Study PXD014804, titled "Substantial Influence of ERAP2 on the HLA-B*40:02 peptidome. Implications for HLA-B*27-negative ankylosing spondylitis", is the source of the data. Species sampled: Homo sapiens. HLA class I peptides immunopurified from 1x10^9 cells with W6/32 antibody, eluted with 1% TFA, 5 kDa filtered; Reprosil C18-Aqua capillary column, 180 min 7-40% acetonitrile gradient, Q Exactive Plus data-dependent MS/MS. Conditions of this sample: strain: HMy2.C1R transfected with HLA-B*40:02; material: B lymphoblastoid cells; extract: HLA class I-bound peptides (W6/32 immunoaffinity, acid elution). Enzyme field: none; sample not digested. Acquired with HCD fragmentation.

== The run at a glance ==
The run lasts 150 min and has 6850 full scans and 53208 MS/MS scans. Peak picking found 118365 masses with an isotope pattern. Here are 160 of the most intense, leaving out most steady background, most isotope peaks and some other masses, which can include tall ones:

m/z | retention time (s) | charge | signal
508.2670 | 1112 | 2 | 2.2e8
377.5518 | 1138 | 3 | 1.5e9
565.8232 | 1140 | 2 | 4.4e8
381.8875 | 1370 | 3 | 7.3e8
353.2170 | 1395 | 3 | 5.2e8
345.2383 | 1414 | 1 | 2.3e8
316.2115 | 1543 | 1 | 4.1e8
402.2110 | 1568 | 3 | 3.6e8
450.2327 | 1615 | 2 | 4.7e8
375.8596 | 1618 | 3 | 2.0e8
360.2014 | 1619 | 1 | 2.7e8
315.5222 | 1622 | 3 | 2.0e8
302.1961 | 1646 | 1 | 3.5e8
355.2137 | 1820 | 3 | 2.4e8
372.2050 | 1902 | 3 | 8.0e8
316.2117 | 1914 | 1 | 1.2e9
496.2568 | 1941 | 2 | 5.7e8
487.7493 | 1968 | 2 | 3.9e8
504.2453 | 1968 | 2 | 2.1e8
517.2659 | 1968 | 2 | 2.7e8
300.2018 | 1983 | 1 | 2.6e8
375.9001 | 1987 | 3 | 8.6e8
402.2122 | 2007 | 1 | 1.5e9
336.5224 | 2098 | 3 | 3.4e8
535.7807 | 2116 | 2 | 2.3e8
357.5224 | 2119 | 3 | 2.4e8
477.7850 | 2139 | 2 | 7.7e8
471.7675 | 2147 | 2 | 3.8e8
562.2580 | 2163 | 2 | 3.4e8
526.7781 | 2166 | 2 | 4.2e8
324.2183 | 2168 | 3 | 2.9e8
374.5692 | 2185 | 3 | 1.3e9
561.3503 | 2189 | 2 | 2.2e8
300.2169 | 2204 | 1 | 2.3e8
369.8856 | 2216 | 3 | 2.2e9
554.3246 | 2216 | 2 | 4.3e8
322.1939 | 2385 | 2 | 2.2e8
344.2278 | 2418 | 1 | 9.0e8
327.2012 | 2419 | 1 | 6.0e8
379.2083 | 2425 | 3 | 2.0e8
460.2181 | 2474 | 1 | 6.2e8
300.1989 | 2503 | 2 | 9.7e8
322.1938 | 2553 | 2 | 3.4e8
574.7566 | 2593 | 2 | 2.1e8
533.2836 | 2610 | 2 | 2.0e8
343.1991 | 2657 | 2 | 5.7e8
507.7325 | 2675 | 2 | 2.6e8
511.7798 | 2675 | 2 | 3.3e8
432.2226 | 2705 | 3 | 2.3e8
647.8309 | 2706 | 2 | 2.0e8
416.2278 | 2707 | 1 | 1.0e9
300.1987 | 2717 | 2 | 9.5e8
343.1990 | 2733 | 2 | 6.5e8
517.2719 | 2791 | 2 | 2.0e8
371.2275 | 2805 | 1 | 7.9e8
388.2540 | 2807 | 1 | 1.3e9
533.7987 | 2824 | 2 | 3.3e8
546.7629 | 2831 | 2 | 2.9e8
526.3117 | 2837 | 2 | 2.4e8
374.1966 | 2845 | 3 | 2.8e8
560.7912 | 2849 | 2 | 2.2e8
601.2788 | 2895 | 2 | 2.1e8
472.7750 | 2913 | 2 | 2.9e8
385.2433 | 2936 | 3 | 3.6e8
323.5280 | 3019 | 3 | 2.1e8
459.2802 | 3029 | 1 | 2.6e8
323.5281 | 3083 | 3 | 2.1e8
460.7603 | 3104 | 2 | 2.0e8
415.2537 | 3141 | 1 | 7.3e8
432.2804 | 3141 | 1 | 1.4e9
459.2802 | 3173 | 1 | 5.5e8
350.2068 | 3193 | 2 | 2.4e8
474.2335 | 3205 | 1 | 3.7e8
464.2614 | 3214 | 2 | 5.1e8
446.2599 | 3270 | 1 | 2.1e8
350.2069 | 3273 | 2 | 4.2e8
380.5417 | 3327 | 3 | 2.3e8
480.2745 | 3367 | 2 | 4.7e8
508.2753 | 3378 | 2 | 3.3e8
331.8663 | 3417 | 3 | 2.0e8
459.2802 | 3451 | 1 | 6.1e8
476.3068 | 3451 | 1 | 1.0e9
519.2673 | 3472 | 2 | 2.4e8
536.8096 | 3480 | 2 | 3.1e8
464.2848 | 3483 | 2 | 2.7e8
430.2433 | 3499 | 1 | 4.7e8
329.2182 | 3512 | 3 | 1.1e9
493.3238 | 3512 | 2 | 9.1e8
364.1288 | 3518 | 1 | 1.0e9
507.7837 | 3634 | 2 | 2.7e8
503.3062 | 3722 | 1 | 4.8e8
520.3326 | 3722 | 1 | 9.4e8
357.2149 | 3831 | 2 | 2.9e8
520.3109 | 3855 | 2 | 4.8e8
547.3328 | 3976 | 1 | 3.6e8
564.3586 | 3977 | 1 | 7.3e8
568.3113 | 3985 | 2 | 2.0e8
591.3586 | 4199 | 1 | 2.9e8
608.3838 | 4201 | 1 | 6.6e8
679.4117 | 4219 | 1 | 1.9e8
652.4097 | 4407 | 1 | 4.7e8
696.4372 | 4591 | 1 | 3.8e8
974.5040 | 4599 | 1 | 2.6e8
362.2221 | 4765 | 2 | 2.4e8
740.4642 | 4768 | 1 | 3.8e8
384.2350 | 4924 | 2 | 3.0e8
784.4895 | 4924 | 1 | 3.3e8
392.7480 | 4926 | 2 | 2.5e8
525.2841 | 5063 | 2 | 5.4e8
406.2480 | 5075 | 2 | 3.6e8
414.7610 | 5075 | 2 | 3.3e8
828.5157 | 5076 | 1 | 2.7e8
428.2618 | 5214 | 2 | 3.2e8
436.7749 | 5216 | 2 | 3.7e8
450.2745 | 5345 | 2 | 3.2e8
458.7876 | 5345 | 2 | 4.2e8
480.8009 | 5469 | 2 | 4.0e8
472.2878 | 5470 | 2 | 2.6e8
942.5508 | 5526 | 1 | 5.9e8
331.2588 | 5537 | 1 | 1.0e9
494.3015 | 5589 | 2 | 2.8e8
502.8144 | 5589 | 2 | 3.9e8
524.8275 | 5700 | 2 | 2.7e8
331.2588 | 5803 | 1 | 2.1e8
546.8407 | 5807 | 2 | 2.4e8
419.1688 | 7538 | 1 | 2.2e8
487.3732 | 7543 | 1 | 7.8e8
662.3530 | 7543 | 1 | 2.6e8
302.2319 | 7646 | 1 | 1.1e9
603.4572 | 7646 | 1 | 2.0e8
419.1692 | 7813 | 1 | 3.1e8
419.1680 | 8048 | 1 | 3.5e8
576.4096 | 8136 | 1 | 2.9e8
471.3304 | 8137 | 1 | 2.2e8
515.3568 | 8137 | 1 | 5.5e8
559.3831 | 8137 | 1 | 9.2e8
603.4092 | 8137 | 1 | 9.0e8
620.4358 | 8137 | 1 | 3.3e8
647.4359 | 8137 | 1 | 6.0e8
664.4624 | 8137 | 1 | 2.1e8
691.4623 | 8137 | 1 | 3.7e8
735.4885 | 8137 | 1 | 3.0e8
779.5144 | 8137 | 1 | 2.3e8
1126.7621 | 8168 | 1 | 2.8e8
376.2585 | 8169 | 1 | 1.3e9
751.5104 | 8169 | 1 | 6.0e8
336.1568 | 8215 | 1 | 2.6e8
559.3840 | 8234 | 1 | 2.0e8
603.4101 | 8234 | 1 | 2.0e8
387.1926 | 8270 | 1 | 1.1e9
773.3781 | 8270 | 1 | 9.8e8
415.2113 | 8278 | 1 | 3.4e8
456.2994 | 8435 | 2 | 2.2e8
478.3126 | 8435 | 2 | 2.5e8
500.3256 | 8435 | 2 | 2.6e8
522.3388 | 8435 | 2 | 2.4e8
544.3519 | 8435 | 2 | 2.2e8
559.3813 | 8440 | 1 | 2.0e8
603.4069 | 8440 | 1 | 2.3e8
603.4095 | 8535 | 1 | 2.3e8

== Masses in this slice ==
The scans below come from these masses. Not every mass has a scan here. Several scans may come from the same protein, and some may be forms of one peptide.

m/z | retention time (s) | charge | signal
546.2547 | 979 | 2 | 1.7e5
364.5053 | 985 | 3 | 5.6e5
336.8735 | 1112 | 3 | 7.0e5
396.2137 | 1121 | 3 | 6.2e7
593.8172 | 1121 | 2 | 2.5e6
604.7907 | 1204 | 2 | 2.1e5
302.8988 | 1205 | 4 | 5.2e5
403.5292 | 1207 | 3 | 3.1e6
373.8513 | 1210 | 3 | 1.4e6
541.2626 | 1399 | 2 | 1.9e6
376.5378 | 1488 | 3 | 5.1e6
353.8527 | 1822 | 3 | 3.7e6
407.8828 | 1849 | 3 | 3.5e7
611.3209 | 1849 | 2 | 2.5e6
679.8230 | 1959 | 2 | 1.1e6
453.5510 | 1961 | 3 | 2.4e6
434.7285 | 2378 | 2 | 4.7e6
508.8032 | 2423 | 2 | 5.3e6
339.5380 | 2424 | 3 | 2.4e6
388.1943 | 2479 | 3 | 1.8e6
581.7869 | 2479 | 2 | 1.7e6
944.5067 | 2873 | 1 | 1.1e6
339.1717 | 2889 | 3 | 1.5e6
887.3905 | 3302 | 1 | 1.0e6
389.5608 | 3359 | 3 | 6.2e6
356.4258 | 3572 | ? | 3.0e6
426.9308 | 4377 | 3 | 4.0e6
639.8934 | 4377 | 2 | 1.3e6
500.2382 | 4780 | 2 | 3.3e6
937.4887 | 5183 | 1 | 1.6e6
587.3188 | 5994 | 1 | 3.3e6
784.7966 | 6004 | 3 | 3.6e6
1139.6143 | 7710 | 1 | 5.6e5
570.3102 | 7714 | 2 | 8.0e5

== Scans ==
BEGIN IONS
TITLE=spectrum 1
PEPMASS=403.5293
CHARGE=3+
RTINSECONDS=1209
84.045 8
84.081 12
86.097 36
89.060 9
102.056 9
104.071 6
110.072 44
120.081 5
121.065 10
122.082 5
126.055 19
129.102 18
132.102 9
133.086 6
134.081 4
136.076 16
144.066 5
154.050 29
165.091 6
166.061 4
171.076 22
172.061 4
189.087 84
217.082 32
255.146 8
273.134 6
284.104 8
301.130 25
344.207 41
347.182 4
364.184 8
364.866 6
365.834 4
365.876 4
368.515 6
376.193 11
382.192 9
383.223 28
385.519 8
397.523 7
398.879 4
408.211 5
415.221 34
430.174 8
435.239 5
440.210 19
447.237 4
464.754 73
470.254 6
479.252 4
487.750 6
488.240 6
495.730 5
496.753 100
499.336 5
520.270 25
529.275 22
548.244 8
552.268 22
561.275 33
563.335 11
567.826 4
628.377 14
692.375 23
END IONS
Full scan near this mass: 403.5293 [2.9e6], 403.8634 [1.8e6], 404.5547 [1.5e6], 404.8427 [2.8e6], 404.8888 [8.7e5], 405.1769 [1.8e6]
Candidate sequences: {"SEYHEKRM[Oxidation]L": "secure"}
Labelled peaks: 132.102 y1, 435.239 y3, 563.335 y4, 692.375 y5, 415.221 y6 2+, 496.753 y7 2+, 561.275 y8 2+, 217.082 b2, 499.336 y4-CH4SO, 628.377 y5-CH4SO, 383.223 y6-CH4SO 2+, 464.754 y7-CH4SO 2+, 487.750 y7-H2O 2+, 488.240 y7-NH3 2+, 529.275 y8-CH4SO 2+, 552.268 y8-H2O 2+, 189.087 a2, 397.523 prec-H2O 3+, 273.134 int. YH-CO, 301.130 int. YH, 430.174 int. EYH, 84.045 imm E-H2O, 84.081 imm K-NH3, 86.097 imm L/I, 102.056 imm E, 110.072 imm H, 136.076 imm Y

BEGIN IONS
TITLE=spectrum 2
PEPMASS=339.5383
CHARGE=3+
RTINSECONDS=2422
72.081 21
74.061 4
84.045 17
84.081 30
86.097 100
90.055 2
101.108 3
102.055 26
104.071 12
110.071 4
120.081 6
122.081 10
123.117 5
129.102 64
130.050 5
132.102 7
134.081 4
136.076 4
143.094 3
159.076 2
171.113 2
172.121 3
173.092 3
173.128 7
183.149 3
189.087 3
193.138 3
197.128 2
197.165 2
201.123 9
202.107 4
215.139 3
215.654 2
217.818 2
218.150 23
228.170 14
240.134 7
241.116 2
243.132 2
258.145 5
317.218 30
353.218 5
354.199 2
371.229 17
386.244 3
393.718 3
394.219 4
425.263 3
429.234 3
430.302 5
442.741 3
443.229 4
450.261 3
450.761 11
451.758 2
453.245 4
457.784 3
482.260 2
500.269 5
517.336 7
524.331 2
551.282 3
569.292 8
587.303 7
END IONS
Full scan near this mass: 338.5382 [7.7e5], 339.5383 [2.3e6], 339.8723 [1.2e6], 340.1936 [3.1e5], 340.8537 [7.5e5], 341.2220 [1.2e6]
Candidate sequences: {"KEIESIVKA": "secure"}
Labelled peaks: 90.055 y1, 218.150 y2, 317.218 y3, 430.302 y4, 215.654 y4 2+, 517.336 y5, 258.145 b2, 371.229 b3, 500.269 b4, 587.303 b5, 201.123 y2-NH3, 240.134 b2-H2O, 241.116 b2-NH3, 353.218 b3-H2O, 354.199 b3-NH3, 482.260 b4-H2O, 569.292 b5-H2O, 101.108 a1, 215.139 int. EI-CO, 228.170 int. VK, 243.132 int. EI, 429.234 int. ESIV, 72.081 imm V, 84.045 imm E-H2O, 84.081 imm K-NH3, 86.097 imm L/I, 102.055 imm E

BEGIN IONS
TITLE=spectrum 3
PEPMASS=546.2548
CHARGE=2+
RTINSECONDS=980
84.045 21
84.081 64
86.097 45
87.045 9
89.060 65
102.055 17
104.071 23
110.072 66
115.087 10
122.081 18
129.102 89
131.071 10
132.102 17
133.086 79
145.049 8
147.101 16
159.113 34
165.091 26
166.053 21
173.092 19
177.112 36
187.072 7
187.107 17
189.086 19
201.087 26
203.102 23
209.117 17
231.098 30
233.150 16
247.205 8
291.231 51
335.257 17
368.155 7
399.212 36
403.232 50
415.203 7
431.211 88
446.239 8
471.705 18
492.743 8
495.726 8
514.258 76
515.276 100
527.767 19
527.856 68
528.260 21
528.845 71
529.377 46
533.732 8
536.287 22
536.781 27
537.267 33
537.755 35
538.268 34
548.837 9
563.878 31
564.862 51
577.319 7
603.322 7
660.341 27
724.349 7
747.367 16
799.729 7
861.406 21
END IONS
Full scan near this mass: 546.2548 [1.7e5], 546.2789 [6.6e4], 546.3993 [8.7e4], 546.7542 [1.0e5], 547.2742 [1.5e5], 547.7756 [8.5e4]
Candidate sequences: {"TEHM[Oxidation]KESTL": "secure"}
Labelled peaks: 132.102 y1, 233.150 y2, 577.319 y5, 724.349 y6, 861.406 y7, 431.211 y7 2+, 495.726 y8 2+, 231.098 b2, 368.155 b3, 399.212 y7-CH4SO 2+, 471.705 b8-H2O 2+, 203.102 a2, 514.258 prec-CH4SO 2+, 84.045 imm E-H2O, 84.081 imm K-NH3, 86.097 imm L/I, 102.055 imm E, 110.072 imm H

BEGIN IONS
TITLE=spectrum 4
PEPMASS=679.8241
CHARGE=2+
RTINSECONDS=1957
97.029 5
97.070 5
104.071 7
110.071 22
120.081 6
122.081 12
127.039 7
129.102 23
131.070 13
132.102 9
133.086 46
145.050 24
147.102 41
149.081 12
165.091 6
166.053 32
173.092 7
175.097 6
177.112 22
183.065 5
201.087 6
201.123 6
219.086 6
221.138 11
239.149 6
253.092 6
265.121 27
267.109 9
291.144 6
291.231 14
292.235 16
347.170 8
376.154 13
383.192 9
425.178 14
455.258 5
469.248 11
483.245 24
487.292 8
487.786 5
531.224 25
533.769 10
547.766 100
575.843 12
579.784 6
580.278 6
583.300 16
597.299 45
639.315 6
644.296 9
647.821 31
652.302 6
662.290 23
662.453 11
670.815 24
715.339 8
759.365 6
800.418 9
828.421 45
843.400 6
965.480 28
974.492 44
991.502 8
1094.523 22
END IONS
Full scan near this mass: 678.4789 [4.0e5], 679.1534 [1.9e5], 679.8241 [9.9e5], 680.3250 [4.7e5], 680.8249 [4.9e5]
Candidate sequences: {"AEADRTAIHEVM[Oxidation]": "secure"}
Labelled peaks: 166.053 y1, 265.121 y2, 531.224 y4, 579.784 y10 2+, 201.087 b2, 644.296 b6, 715.339 b7, 828.421 b8, 965.480 b9, 483.245 b9 2+, 1094.523 b10, 547.766 b10 2+, 597.299 b11 2+, 201.123 y2-CH4SO, 376.154 y3-H2O, 173.092 a2, 647.821 prec-CH4SO 2+, 670.815 prec-H2O 2+, 267.109 int. HE, 110.071 imm H

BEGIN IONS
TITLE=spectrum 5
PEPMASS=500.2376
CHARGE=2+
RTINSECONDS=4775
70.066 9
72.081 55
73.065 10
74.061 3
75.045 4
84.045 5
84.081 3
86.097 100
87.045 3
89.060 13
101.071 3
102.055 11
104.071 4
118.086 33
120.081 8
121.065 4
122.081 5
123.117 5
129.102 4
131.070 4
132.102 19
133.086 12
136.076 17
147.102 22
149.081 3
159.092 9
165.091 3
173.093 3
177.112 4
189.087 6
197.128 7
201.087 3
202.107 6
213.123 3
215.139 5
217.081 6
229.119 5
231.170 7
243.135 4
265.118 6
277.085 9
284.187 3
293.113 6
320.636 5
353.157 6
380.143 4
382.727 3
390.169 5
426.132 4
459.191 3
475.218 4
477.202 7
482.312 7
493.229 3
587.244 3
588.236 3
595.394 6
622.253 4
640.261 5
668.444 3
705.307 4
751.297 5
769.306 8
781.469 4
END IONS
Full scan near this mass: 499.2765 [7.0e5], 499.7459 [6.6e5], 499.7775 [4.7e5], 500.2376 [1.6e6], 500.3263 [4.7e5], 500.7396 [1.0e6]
Candidate sequences: {"YESLM[Oxidation]EIV": "secure"}
Labelled peaks: 118.086 y1, 231.170 y2, 293.113 b2, 380.143 b3, 493.229 b4, 640.261 b5, 769.306 b6, 475.218 b4-H2O, 622.253 b5-H2O, 705.307 b6-CH4SO, 751.297 b6-H2O, 265.118 a2, 189.087 int. ES-CO, 215.139 int. EI-CO, 217.081 int. ES, 243.135 int. EI, 277.085 int. M[Oxidation]E, 390.169 int. LM[Oxidation]E, 477.202 int. ESLM[Oxidation], 72.081 imm V, 84.045 imm E-H2O, 86.097 imm L/I, 102.055 imm E, 136.076 imm Y

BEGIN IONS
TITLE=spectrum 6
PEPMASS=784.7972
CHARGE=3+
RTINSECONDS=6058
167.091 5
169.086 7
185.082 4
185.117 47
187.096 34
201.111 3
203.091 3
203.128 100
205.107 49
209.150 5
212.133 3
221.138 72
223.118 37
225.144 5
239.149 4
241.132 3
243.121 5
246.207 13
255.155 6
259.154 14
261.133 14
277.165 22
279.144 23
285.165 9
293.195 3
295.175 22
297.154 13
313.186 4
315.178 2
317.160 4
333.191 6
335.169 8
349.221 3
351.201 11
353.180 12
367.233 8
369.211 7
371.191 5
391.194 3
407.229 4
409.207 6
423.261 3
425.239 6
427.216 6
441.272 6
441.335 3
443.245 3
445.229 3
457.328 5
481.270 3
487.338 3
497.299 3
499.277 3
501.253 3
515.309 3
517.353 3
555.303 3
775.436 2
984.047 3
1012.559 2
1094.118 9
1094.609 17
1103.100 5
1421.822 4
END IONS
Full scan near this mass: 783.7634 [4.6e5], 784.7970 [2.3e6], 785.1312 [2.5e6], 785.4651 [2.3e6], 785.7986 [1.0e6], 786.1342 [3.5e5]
Candidate sequences: unidentified

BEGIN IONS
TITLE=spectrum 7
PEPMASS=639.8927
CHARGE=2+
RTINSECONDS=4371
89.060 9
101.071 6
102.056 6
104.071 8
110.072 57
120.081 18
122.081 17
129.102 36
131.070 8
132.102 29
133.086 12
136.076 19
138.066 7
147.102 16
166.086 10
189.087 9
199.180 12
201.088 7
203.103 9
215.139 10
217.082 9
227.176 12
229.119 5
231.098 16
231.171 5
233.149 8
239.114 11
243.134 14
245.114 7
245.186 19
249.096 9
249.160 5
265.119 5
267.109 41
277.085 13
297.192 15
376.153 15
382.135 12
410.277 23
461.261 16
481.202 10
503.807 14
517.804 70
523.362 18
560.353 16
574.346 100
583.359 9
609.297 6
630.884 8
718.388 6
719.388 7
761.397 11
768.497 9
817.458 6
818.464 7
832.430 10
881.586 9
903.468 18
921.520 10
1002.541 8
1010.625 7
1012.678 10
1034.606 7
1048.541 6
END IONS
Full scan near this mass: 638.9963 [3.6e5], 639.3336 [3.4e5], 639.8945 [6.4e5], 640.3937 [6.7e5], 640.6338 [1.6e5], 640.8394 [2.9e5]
Candidate sequences: {"HEDVKKALLLL": "secure"}
Labelled peaks: 132.102 y1, 245.186 y2, 1012.678 y9, 267.109 b2, 382.135 b3, 481.202 b4, 609.297 b5, 921.520 b8, 461.261 b8 2+, 1034.606 b9, 517.804 b9 2+, 574.346 b10 2+, 227.176 y2-H2O, 249.096 b2-H2O, 719.388 b6-H2O, 239.114 a2, 630.884 prec-H2O 2+, 102.056 imm E, 110.072 imm H

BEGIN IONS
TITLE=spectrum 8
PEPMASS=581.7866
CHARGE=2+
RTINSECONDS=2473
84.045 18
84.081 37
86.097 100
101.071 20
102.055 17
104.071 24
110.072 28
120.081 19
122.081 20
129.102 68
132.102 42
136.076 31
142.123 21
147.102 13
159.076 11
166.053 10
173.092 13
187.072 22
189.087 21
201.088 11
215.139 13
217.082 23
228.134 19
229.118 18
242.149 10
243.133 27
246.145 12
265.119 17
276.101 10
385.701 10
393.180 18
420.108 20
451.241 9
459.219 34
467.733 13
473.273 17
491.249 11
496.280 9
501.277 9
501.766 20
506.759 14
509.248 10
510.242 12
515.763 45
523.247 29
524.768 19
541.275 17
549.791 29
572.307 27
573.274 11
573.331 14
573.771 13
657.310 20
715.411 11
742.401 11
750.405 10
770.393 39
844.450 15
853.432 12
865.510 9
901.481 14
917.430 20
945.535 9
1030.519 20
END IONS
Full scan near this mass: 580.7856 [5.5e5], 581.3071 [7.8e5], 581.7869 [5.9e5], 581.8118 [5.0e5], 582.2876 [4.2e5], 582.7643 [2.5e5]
Candidate sequences: {"SERHFIM[Oxidation]QV": "secure"}
Labelled peaks: 246.145 y2, 393.180 y3, 217.082 b2, 510.242 b4, 657.310 b5, 770.393 b6, 385.701 b6 2+, 917.430 b7, 459.219 b7 2+, 523.247 b8 2+, 228.134 y2-H2O, 229.118 y2-NH3, 853.432 b7-CH4SO, 189.087 a2, 742.401 a6, 549.791 prec-CH4SO 2+, 573.274 prec-NH3 2+, 84.045 imm E-H2O, 86.097 imm L/I, 101.071 imm Q, 102.055 imm E, 110.072 imm H, 120.081 imm F, 573.771 prec-NH3 2+ isotope

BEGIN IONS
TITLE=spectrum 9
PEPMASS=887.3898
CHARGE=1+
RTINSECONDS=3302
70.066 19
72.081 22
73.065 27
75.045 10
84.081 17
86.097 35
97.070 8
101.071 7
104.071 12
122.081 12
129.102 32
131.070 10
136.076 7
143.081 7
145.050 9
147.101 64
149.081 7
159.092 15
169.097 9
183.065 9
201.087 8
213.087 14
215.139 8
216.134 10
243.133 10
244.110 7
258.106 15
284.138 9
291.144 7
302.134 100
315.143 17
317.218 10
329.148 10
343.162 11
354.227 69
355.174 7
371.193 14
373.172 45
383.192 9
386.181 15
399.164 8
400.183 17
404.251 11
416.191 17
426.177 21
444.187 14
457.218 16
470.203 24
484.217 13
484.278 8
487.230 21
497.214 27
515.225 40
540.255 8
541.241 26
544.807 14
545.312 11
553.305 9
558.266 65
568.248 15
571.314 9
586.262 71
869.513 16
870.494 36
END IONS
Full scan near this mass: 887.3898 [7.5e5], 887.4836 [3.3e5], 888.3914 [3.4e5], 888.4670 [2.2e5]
Candidate sequences: {"AEGWAAPDA": "probable"}
Labelled peaks: 302.134 y3, 373.172 y4, 201.087 b2, 258.106 b3, 444.187 b4, 515.225 b5, 586.262 b6, 426.177 b4-H2O, 497.214 b5-H2O, 568.248 b6-H2O, 416.191 a4, 487.230 a5, 558.266 a6, 315.143 int. GWA, 386.181 int. GWAA, 70.066 imm P, 159.092 imm W

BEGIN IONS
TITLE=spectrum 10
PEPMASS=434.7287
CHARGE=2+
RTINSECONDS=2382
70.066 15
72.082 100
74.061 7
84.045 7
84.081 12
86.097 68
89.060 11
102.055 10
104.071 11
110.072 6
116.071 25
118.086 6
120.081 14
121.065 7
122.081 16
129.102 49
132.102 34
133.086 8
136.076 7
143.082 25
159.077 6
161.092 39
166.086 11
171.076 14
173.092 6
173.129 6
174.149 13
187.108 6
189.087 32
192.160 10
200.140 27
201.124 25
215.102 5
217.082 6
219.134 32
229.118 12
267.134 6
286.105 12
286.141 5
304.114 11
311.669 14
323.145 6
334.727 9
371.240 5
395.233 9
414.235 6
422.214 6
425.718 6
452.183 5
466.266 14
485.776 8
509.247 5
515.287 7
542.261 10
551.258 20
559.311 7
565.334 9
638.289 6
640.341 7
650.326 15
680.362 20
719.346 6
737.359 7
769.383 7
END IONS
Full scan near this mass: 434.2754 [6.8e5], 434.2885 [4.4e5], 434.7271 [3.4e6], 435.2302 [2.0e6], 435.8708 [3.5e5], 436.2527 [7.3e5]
Candidate sequences: {"VEGHQVSL": "secure"}
Labelled peaks: 132.102 y1, 219.134 y2, 640.341 y6, 769.383 y7, 229.118 b2, 286.141 b3, 551.258 b5, 650.326 b6, 737.359 b7, 311.669 y6-H2O 2+, 719.346 b7-H2O, 201.124 a2, 323.145 int. GHQ, 422.214 int. GHQV, 72.082 imm V, 84.045 imm E-H2O, 86.097 imm L/I, 102.055 imm E, 110.072 imm H

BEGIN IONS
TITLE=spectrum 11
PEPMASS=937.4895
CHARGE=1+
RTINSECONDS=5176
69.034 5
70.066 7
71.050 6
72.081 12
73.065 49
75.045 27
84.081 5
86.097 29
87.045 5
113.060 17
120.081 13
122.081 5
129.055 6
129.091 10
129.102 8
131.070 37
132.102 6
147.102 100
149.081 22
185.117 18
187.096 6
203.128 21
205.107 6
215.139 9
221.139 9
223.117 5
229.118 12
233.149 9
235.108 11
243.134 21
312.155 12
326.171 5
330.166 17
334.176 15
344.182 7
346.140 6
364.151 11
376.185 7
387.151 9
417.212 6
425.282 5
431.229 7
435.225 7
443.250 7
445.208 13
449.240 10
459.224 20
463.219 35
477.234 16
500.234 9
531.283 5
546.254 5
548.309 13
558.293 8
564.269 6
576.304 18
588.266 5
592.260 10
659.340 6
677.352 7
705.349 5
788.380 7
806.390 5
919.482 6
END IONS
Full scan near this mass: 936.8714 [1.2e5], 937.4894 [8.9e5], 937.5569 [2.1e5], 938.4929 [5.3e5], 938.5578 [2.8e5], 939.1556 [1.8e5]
Candidate sequences: {"IESFVETL": "secure"}
Labelled peaks: 132.102 y1, 233.149 y2, 243.134 b2, 330.166 b3, 477.234 b4, 576.304 b5, 705.349 b6, 806.390 b7, 344.182 y3-H2O, 443.250 y4-H2O, 677.352 y6-H2O, 459.224 b4-H2O, 558.293 b5-H2O, 788.380 b7-H2O, 215.139 a2, 449.240 a4, 548.309 a5, 919.482 prec-H2O, 334.176 int. SFV, 346.140 int. ESF-H2O, 364.151 int. ESF, 376.185 int. FVE, 463.219 int. ESFV, 72.081 imm V, 86.097 imm L/I, 120.081 imm F

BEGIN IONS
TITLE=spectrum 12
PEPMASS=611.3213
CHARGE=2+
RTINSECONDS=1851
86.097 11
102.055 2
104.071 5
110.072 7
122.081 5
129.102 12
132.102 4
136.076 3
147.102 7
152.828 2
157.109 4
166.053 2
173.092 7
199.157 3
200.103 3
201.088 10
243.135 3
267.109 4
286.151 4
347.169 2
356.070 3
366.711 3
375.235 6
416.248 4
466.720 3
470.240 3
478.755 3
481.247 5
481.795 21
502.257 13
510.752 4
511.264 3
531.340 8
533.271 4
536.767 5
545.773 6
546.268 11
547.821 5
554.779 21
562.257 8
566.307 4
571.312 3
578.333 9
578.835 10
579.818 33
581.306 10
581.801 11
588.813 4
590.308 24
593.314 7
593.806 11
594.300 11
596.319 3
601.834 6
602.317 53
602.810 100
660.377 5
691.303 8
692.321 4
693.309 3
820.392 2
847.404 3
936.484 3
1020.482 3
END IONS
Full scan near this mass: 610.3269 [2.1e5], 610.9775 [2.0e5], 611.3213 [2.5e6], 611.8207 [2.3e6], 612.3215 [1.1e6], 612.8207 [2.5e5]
Candidate sequences: {"REFEERRSL": "secure"}
Labelled peaks: 132.102 y1, 375.235 y3, 531.340 y4, 660.377 y5, 936.484 y7, 533.271 y8 2+, 286.151 b2, 562.257 b4, 691.303 b5, 847.404 b6, 502.257 b7 2+, 545.773 b8 2+, 536.767 b8-H2O 2+, 602.317 prec-H2O 2+, 602.810 prec-NH3 2+, 86.097 imm L/I, 102.055 imm E

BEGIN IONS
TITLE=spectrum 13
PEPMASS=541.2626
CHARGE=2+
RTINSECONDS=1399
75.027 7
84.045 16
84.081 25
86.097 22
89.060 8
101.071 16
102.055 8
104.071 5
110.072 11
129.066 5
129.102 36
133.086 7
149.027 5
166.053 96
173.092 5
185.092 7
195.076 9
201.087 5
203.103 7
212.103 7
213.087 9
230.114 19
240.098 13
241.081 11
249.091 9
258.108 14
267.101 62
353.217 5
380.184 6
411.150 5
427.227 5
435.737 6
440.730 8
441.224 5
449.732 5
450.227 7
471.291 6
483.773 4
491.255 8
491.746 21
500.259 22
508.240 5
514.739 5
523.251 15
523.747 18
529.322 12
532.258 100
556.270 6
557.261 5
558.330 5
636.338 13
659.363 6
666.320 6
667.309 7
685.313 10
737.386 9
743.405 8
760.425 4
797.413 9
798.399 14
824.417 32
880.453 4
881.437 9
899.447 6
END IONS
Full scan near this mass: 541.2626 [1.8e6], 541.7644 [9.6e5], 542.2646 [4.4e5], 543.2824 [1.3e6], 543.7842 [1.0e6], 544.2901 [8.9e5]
Candidate sequences: {"QESTKQLTM[Oxidation]": "secure"}
Labelled peaks: 166.053 y1, 267.101 y2, 380.184 y3, 508.240 y4, 636.338 y5, 737.386 y6, 824.417 y7, 258.108 b2, 203.103 y2-CH4SO, 249.091 y2-H2O, 760.425 y7-CH4SO, 240.098 b2-H2O, 241.081 b2-NH3, 556.270 b5-H2O, 557.261 b5-NH3, 685.313 b6-NH3, 797.413 b7-H2O, 798.399 b7-NH3, 899.447 b8-NH3, 449.732 b8-H2O 2+, 450.227 b8-NH3 2+, 101.071 a1, 230.114 a2, 532.258 prec-H2O 2+, 471.291 int. TKQL, 84.045 imm E-H2O, 84.081 imm K-NH3, 86.097 imm L/I, 102.055 imm E

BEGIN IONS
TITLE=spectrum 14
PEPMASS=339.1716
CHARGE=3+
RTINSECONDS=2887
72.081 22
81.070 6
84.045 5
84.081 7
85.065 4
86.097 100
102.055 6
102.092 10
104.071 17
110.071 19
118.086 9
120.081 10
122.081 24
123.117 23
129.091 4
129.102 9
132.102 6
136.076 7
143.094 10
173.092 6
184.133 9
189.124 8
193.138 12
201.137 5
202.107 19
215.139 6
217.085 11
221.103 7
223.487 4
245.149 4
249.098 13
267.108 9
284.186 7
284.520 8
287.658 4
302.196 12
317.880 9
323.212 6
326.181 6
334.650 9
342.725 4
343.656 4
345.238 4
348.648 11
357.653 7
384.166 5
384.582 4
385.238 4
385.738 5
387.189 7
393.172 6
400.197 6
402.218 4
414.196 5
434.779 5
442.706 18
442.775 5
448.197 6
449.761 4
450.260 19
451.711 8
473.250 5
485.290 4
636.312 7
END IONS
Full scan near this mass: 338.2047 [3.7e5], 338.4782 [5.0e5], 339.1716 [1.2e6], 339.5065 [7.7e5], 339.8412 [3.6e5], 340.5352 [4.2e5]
Candidate sequences: {"LEHYFHAV": "secure"}
Labelled peaks: 118.086 y1, 189.124 y2, 326.181 y3, 473.250 y4, 636.312 y5, 387.189 y6 2+, 451.711 y7 2+, 414.196 b6 2+, 442.706 y7-H2O 2+, 215.139 a2, 448.197 int. HYF, 72.081 imm V, 84.045 imm E-H2O, 86.097 imm L/I, 102.055 imm E, 110.071 imm H, 120.081 imm F, 136.076 imm Y

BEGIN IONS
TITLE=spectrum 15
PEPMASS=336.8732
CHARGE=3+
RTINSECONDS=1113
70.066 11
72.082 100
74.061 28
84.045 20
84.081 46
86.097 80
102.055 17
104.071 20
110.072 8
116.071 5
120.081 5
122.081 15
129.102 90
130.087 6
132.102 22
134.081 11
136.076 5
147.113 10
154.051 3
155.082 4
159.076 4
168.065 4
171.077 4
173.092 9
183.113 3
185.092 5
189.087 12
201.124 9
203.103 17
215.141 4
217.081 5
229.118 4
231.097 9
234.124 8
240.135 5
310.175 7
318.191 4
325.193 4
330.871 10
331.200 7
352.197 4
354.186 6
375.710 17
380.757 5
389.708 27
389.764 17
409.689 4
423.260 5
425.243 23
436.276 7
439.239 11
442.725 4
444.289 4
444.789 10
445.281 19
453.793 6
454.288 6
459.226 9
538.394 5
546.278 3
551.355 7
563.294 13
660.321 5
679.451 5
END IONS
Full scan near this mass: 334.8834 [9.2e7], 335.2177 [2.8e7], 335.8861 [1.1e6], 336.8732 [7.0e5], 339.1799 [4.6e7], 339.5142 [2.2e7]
Candidate sequences: {"TEVKKIYK": "secure"}
Labelled peaks: 147.113 y1, 74.061 y1 2+, 310.175 y2, 423.260 y3, 551.355 y4, 679.451 y5, 389.764 y6 2+, 454.288 y7 2+, 231.097 b2, 129.102 y1-H2O, 130.087 y1-NH3, 445.281 y7-H2O 2+, 203.103 a2, 330.871 prec-H2O 3+, 331.200 prec-NH3 3+, 72.082 imm V, 84.045 imm E-H2O, 84.081 imm K-NH3, 86.097 imm L/I, 102.055 imm E, 136.076 imm Y

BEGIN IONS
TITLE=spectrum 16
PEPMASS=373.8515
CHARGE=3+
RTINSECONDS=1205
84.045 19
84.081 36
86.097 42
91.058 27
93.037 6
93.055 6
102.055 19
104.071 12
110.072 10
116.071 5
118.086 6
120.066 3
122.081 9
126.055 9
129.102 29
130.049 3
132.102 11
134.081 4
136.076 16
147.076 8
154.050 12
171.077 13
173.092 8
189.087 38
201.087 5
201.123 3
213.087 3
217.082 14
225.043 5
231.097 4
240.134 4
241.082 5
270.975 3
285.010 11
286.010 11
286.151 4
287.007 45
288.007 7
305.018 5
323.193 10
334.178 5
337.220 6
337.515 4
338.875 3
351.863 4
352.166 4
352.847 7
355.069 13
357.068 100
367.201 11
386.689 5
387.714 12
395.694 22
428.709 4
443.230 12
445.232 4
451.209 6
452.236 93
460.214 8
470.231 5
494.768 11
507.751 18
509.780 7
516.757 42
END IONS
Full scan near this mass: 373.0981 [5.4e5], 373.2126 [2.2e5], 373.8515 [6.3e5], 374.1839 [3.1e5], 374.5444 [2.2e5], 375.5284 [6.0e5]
Candidate sequences: {"SEEEGRRGSL": "secure"}
Labelled peaks: 132.102 y1, 323.193 y6 2+, 387.714 y7 2+, 452.236 y8 2+, 516.757 y9 2+, 217.082 b2, 451.209 b8 2+, 201.123 y2-H2O, 443.230 y8-H2O 2+, 507.751 y9-H2O 2+, 189.087 a2, 84.045 imm E-H2O, 86.097 imm L/I, 102.055 imm E

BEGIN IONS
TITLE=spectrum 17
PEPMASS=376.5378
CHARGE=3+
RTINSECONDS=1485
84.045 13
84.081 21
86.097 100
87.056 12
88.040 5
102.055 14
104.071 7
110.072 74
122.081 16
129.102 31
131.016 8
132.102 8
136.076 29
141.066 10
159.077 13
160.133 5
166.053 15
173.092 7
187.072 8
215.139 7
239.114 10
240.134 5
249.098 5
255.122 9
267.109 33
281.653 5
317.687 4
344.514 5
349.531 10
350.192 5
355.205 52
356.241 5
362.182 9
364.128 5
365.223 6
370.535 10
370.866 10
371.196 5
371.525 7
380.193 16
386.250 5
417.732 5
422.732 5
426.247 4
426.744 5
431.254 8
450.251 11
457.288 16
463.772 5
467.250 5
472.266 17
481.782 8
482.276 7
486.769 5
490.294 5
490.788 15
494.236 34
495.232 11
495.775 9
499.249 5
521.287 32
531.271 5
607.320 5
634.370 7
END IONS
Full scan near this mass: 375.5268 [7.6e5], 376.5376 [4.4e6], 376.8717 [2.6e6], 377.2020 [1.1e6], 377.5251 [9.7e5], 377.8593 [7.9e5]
Candidate sequences: {"HELNLARKM[Oxidation]": "secure"}
Labelled peaks: 166.053 y1, 450.251 y3, 521.287 y4, 634.370 y5, 317.687 y5 2+, 431.254 y7 2+, 495.775 y8 2+, 267.109 b2, 380.193 b3, 494.236 b4, 607.320 b5, 417.732 b7 2+, 481.782 b8 2+, 386.250 y3-CH4SO, 457.288 y4-CH4SO, 463.772 y8-CH4SO 2+, 486.769 y8-H2O 2+, 249.098 b2-H2O, 362.182 b3-H2O, 239.114 a2, 355.205 prec-CH4SO 3+, 370.535 prec-H2O 3+, 370.866 prec-NH3 3+, 356.241 int. ARK, 84.045 imm E-H2O, 84.081 imm K-NH3, 86.097 imm L/I, 87.056 imm N, 102.055 imm E, 110.072 imm H

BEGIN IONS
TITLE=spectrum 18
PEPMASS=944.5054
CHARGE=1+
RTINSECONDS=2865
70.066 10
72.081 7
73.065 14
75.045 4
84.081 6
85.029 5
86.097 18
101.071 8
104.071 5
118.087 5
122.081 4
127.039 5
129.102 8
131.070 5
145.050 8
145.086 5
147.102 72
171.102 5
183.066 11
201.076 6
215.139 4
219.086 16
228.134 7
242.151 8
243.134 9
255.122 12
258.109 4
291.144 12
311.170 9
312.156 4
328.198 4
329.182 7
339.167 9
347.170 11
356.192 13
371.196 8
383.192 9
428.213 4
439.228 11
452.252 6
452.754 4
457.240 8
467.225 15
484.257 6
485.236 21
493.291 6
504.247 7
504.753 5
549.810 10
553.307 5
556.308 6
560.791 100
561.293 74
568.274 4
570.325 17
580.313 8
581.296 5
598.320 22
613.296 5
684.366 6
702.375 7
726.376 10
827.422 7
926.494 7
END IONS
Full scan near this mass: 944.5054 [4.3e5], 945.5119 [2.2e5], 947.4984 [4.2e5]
Candidate sequences: {"IEQGGIQTV": "secure"}
Labelled peaks: 118.087 y1, 702.375 y7, 243.134 b2, 371.196 b3, 428.213 b4, 485.236 b5, 598.320 b6, 726.376 b7, 827.422 b8, 329.182 y3-H2O, 556.308 y6-H2O, 684.366 y7-H2O, 467.225 b5-H2O, 580.313 b6-H2O, 581.296 b6-NH3, 215.139 a2, 457.240 a5, 570.325 a6, 926.494 prec-H2O, 228.134 int. GGI, 356.192 int. QGGI, 72.081 imm V, 86.097 imm L/I, 101.071 imm Q

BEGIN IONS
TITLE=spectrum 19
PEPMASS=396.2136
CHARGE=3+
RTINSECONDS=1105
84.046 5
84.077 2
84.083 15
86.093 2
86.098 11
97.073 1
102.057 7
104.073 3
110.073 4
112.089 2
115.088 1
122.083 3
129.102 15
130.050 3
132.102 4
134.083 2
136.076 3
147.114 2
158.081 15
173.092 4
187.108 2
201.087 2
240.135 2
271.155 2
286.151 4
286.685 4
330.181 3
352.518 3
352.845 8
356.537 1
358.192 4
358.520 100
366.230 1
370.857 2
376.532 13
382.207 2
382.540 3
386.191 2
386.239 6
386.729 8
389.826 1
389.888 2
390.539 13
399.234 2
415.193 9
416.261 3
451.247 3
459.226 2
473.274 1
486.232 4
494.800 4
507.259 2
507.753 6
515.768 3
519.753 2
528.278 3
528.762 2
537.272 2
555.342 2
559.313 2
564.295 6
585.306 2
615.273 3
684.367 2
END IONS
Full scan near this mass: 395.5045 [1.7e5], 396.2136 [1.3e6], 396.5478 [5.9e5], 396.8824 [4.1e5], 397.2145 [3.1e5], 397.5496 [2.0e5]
Candidate sequences: {"REEAERQRL": "secure"}
Labelled peaks: 132.102 y1, 416.261 y3, 286.685 y4 2+, 386.729 y6 2+, 451.247 y7 2+, 515.768 y8 2+, 286.151 b2, 415.193 b3, 486.232 b4, 615.273 b5, 386.191 b6 2+, 399.234 y3-NH3, 555.342 y4-NH3, 507.259 y8-NH3 2+, 519.753 b8-NH3 2+, 390.539 prec-NH3 3+, 86.098 imm L/I, 112.089 imm R-NH3

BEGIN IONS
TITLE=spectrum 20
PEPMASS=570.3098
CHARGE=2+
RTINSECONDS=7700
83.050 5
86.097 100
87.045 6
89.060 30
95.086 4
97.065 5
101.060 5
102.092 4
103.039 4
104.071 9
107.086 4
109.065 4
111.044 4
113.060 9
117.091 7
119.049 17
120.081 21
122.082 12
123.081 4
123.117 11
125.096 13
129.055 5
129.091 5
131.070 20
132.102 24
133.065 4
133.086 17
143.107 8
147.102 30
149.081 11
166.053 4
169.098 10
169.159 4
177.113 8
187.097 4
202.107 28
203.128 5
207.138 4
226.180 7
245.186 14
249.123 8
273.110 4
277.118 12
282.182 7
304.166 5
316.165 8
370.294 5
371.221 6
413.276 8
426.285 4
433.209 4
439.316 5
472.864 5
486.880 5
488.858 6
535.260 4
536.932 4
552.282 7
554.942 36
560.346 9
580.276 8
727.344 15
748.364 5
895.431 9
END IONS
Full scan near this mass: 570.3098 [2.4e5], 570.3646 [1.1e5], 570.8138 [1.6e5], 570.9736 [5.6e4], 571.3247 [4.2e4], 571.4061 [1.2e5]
Candidate sequences: {"FEFGVFPAIL": "secure"}
Labelled peaks: 132.102 y1, 245.186 y2, 413.276 y4, 560.346 y5, 277.118 b2, 580.276 b5, 727.344 b6, 895.431 b8, 249.123 a2, 552.282 a5, 282.182 int. PAI, 304.166 int. FGV, 316.165 int. FPA, 433.209 int. EFGV, 86.097 imm L/I, 120.081 imm F

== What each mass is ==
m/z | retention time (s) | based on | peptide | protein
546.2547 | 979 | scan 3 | TEHM[Oxidation]KESTL | KPNB1
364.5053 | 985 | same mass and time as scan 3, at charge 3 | TEHM[Oxidation]KESTL | KPNB1
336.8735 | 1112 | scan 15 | TEVKKIYK | TPRKB
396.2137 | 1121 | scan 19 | REEAERQRL | MAP7D1
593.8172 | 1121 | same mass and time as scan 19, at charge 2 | REEAERQRL | MAP7D1
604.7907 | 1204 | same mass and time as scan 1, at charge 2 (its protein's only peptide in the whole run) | SEYHEKRM[Oxidation]L | HDHD5 (rests on one peptide)
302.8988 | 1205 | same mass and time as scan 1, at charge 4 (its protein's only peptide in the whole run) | SEYHEKRM[Oxidation]L | HDHD5 (rests on one peptide)
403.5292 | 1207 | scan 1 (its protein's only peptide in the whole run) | SEYHEKRM[Oxidation]L | HDHD5 (rests on one peptide)
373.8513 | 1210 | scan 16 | SEEEGRRGSL | NRDC
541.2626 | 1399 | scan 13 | QESTKQLTM[Oxidation] | USP22 (or a close relative)
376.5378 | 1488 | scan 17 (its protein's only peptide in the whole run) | HELNLARKM[Oxidation] | NDUFA5 (rests on one peptide)
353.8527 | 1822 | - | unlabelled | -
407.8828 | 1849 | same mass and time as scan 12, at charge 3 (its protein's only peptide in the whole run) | REFEERRSL | UTP14A (rests on one peptide)
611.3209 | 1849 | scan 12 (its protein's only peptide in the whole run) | REFEERRSL | UTP14A (rests on one peptide)
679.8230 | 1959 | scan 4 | AEADRTAIHEVM[Oxidation] | MCM7
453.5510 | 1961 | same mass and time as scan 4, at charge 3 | AEADRTAIHEVM[Oxidation] | MCM7
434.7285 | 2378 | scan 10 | VEGHQVSL | TPRKB
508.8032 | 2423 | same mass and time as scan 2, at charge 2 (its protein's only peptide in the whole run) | KEIESIVKA | HSCB (rests on one peptide)
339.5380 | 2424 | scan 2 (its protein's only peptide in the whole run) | KEIESIVKA | HSCB (rests on one peptide)
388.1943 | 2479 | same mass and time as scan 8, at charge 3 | SERHFIM[Oxidation]QV | KPNB1
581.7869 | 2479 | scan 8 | SERHFIM[Oxidation]QV | KPNB1
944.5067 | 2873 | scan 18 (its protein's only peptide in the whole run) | IEQGGIQTV | PDCD6IP (rests on one peptide)
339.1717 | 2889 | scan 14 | LEHYFHAV | PIK3R6
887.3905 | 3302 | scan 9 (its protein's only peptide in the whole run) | AEGWAAPDA | NOTCH1 (rests on one peptide)
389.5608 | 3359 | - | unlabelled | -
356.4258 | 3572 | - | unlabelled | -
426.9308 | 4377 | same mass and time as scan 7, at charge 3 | HEDVKKALLLL | MCM7
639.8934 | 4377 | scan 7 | HEDVKKALLLL | MCM7
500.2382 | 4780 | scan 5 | YESLM[Oxidation]EIV | KPNB1
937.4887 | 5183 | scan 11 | IESFVETL | EIF2B2
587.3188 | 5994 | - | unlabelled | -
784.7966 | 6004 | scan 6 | unlabelled | -
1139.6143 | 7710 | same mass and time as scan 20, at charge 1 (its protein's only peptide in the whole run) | FEFGVFPAIL | UBE2G2 (rests on one peptide)
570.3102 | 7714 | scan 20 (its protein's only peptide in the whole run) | FEFGVFPAIL | UBE2G2 (rests on one peptide)

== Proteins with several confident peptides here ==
- Scans 3, 5 and 8: 3 peptides of Importin subunit beta-1 (KPNB1, Q14974). These scans cover residues 143-151, 213-221 and 529-536 of its 876 residues.
- Scans 4 and 7: 2 peptides of DNA replication licensing factor MCM7 (MCM7, P33993). These scans cover residues 347-357 and 451-462 of its 719 residues.
- Scans 10 and 15: 2 peptides of EKC/KEOPS complex subunit TPRKB (TPRKB, Q9Y3C4). These scans cover residues 126-133 and 143-150 of its 175 residues.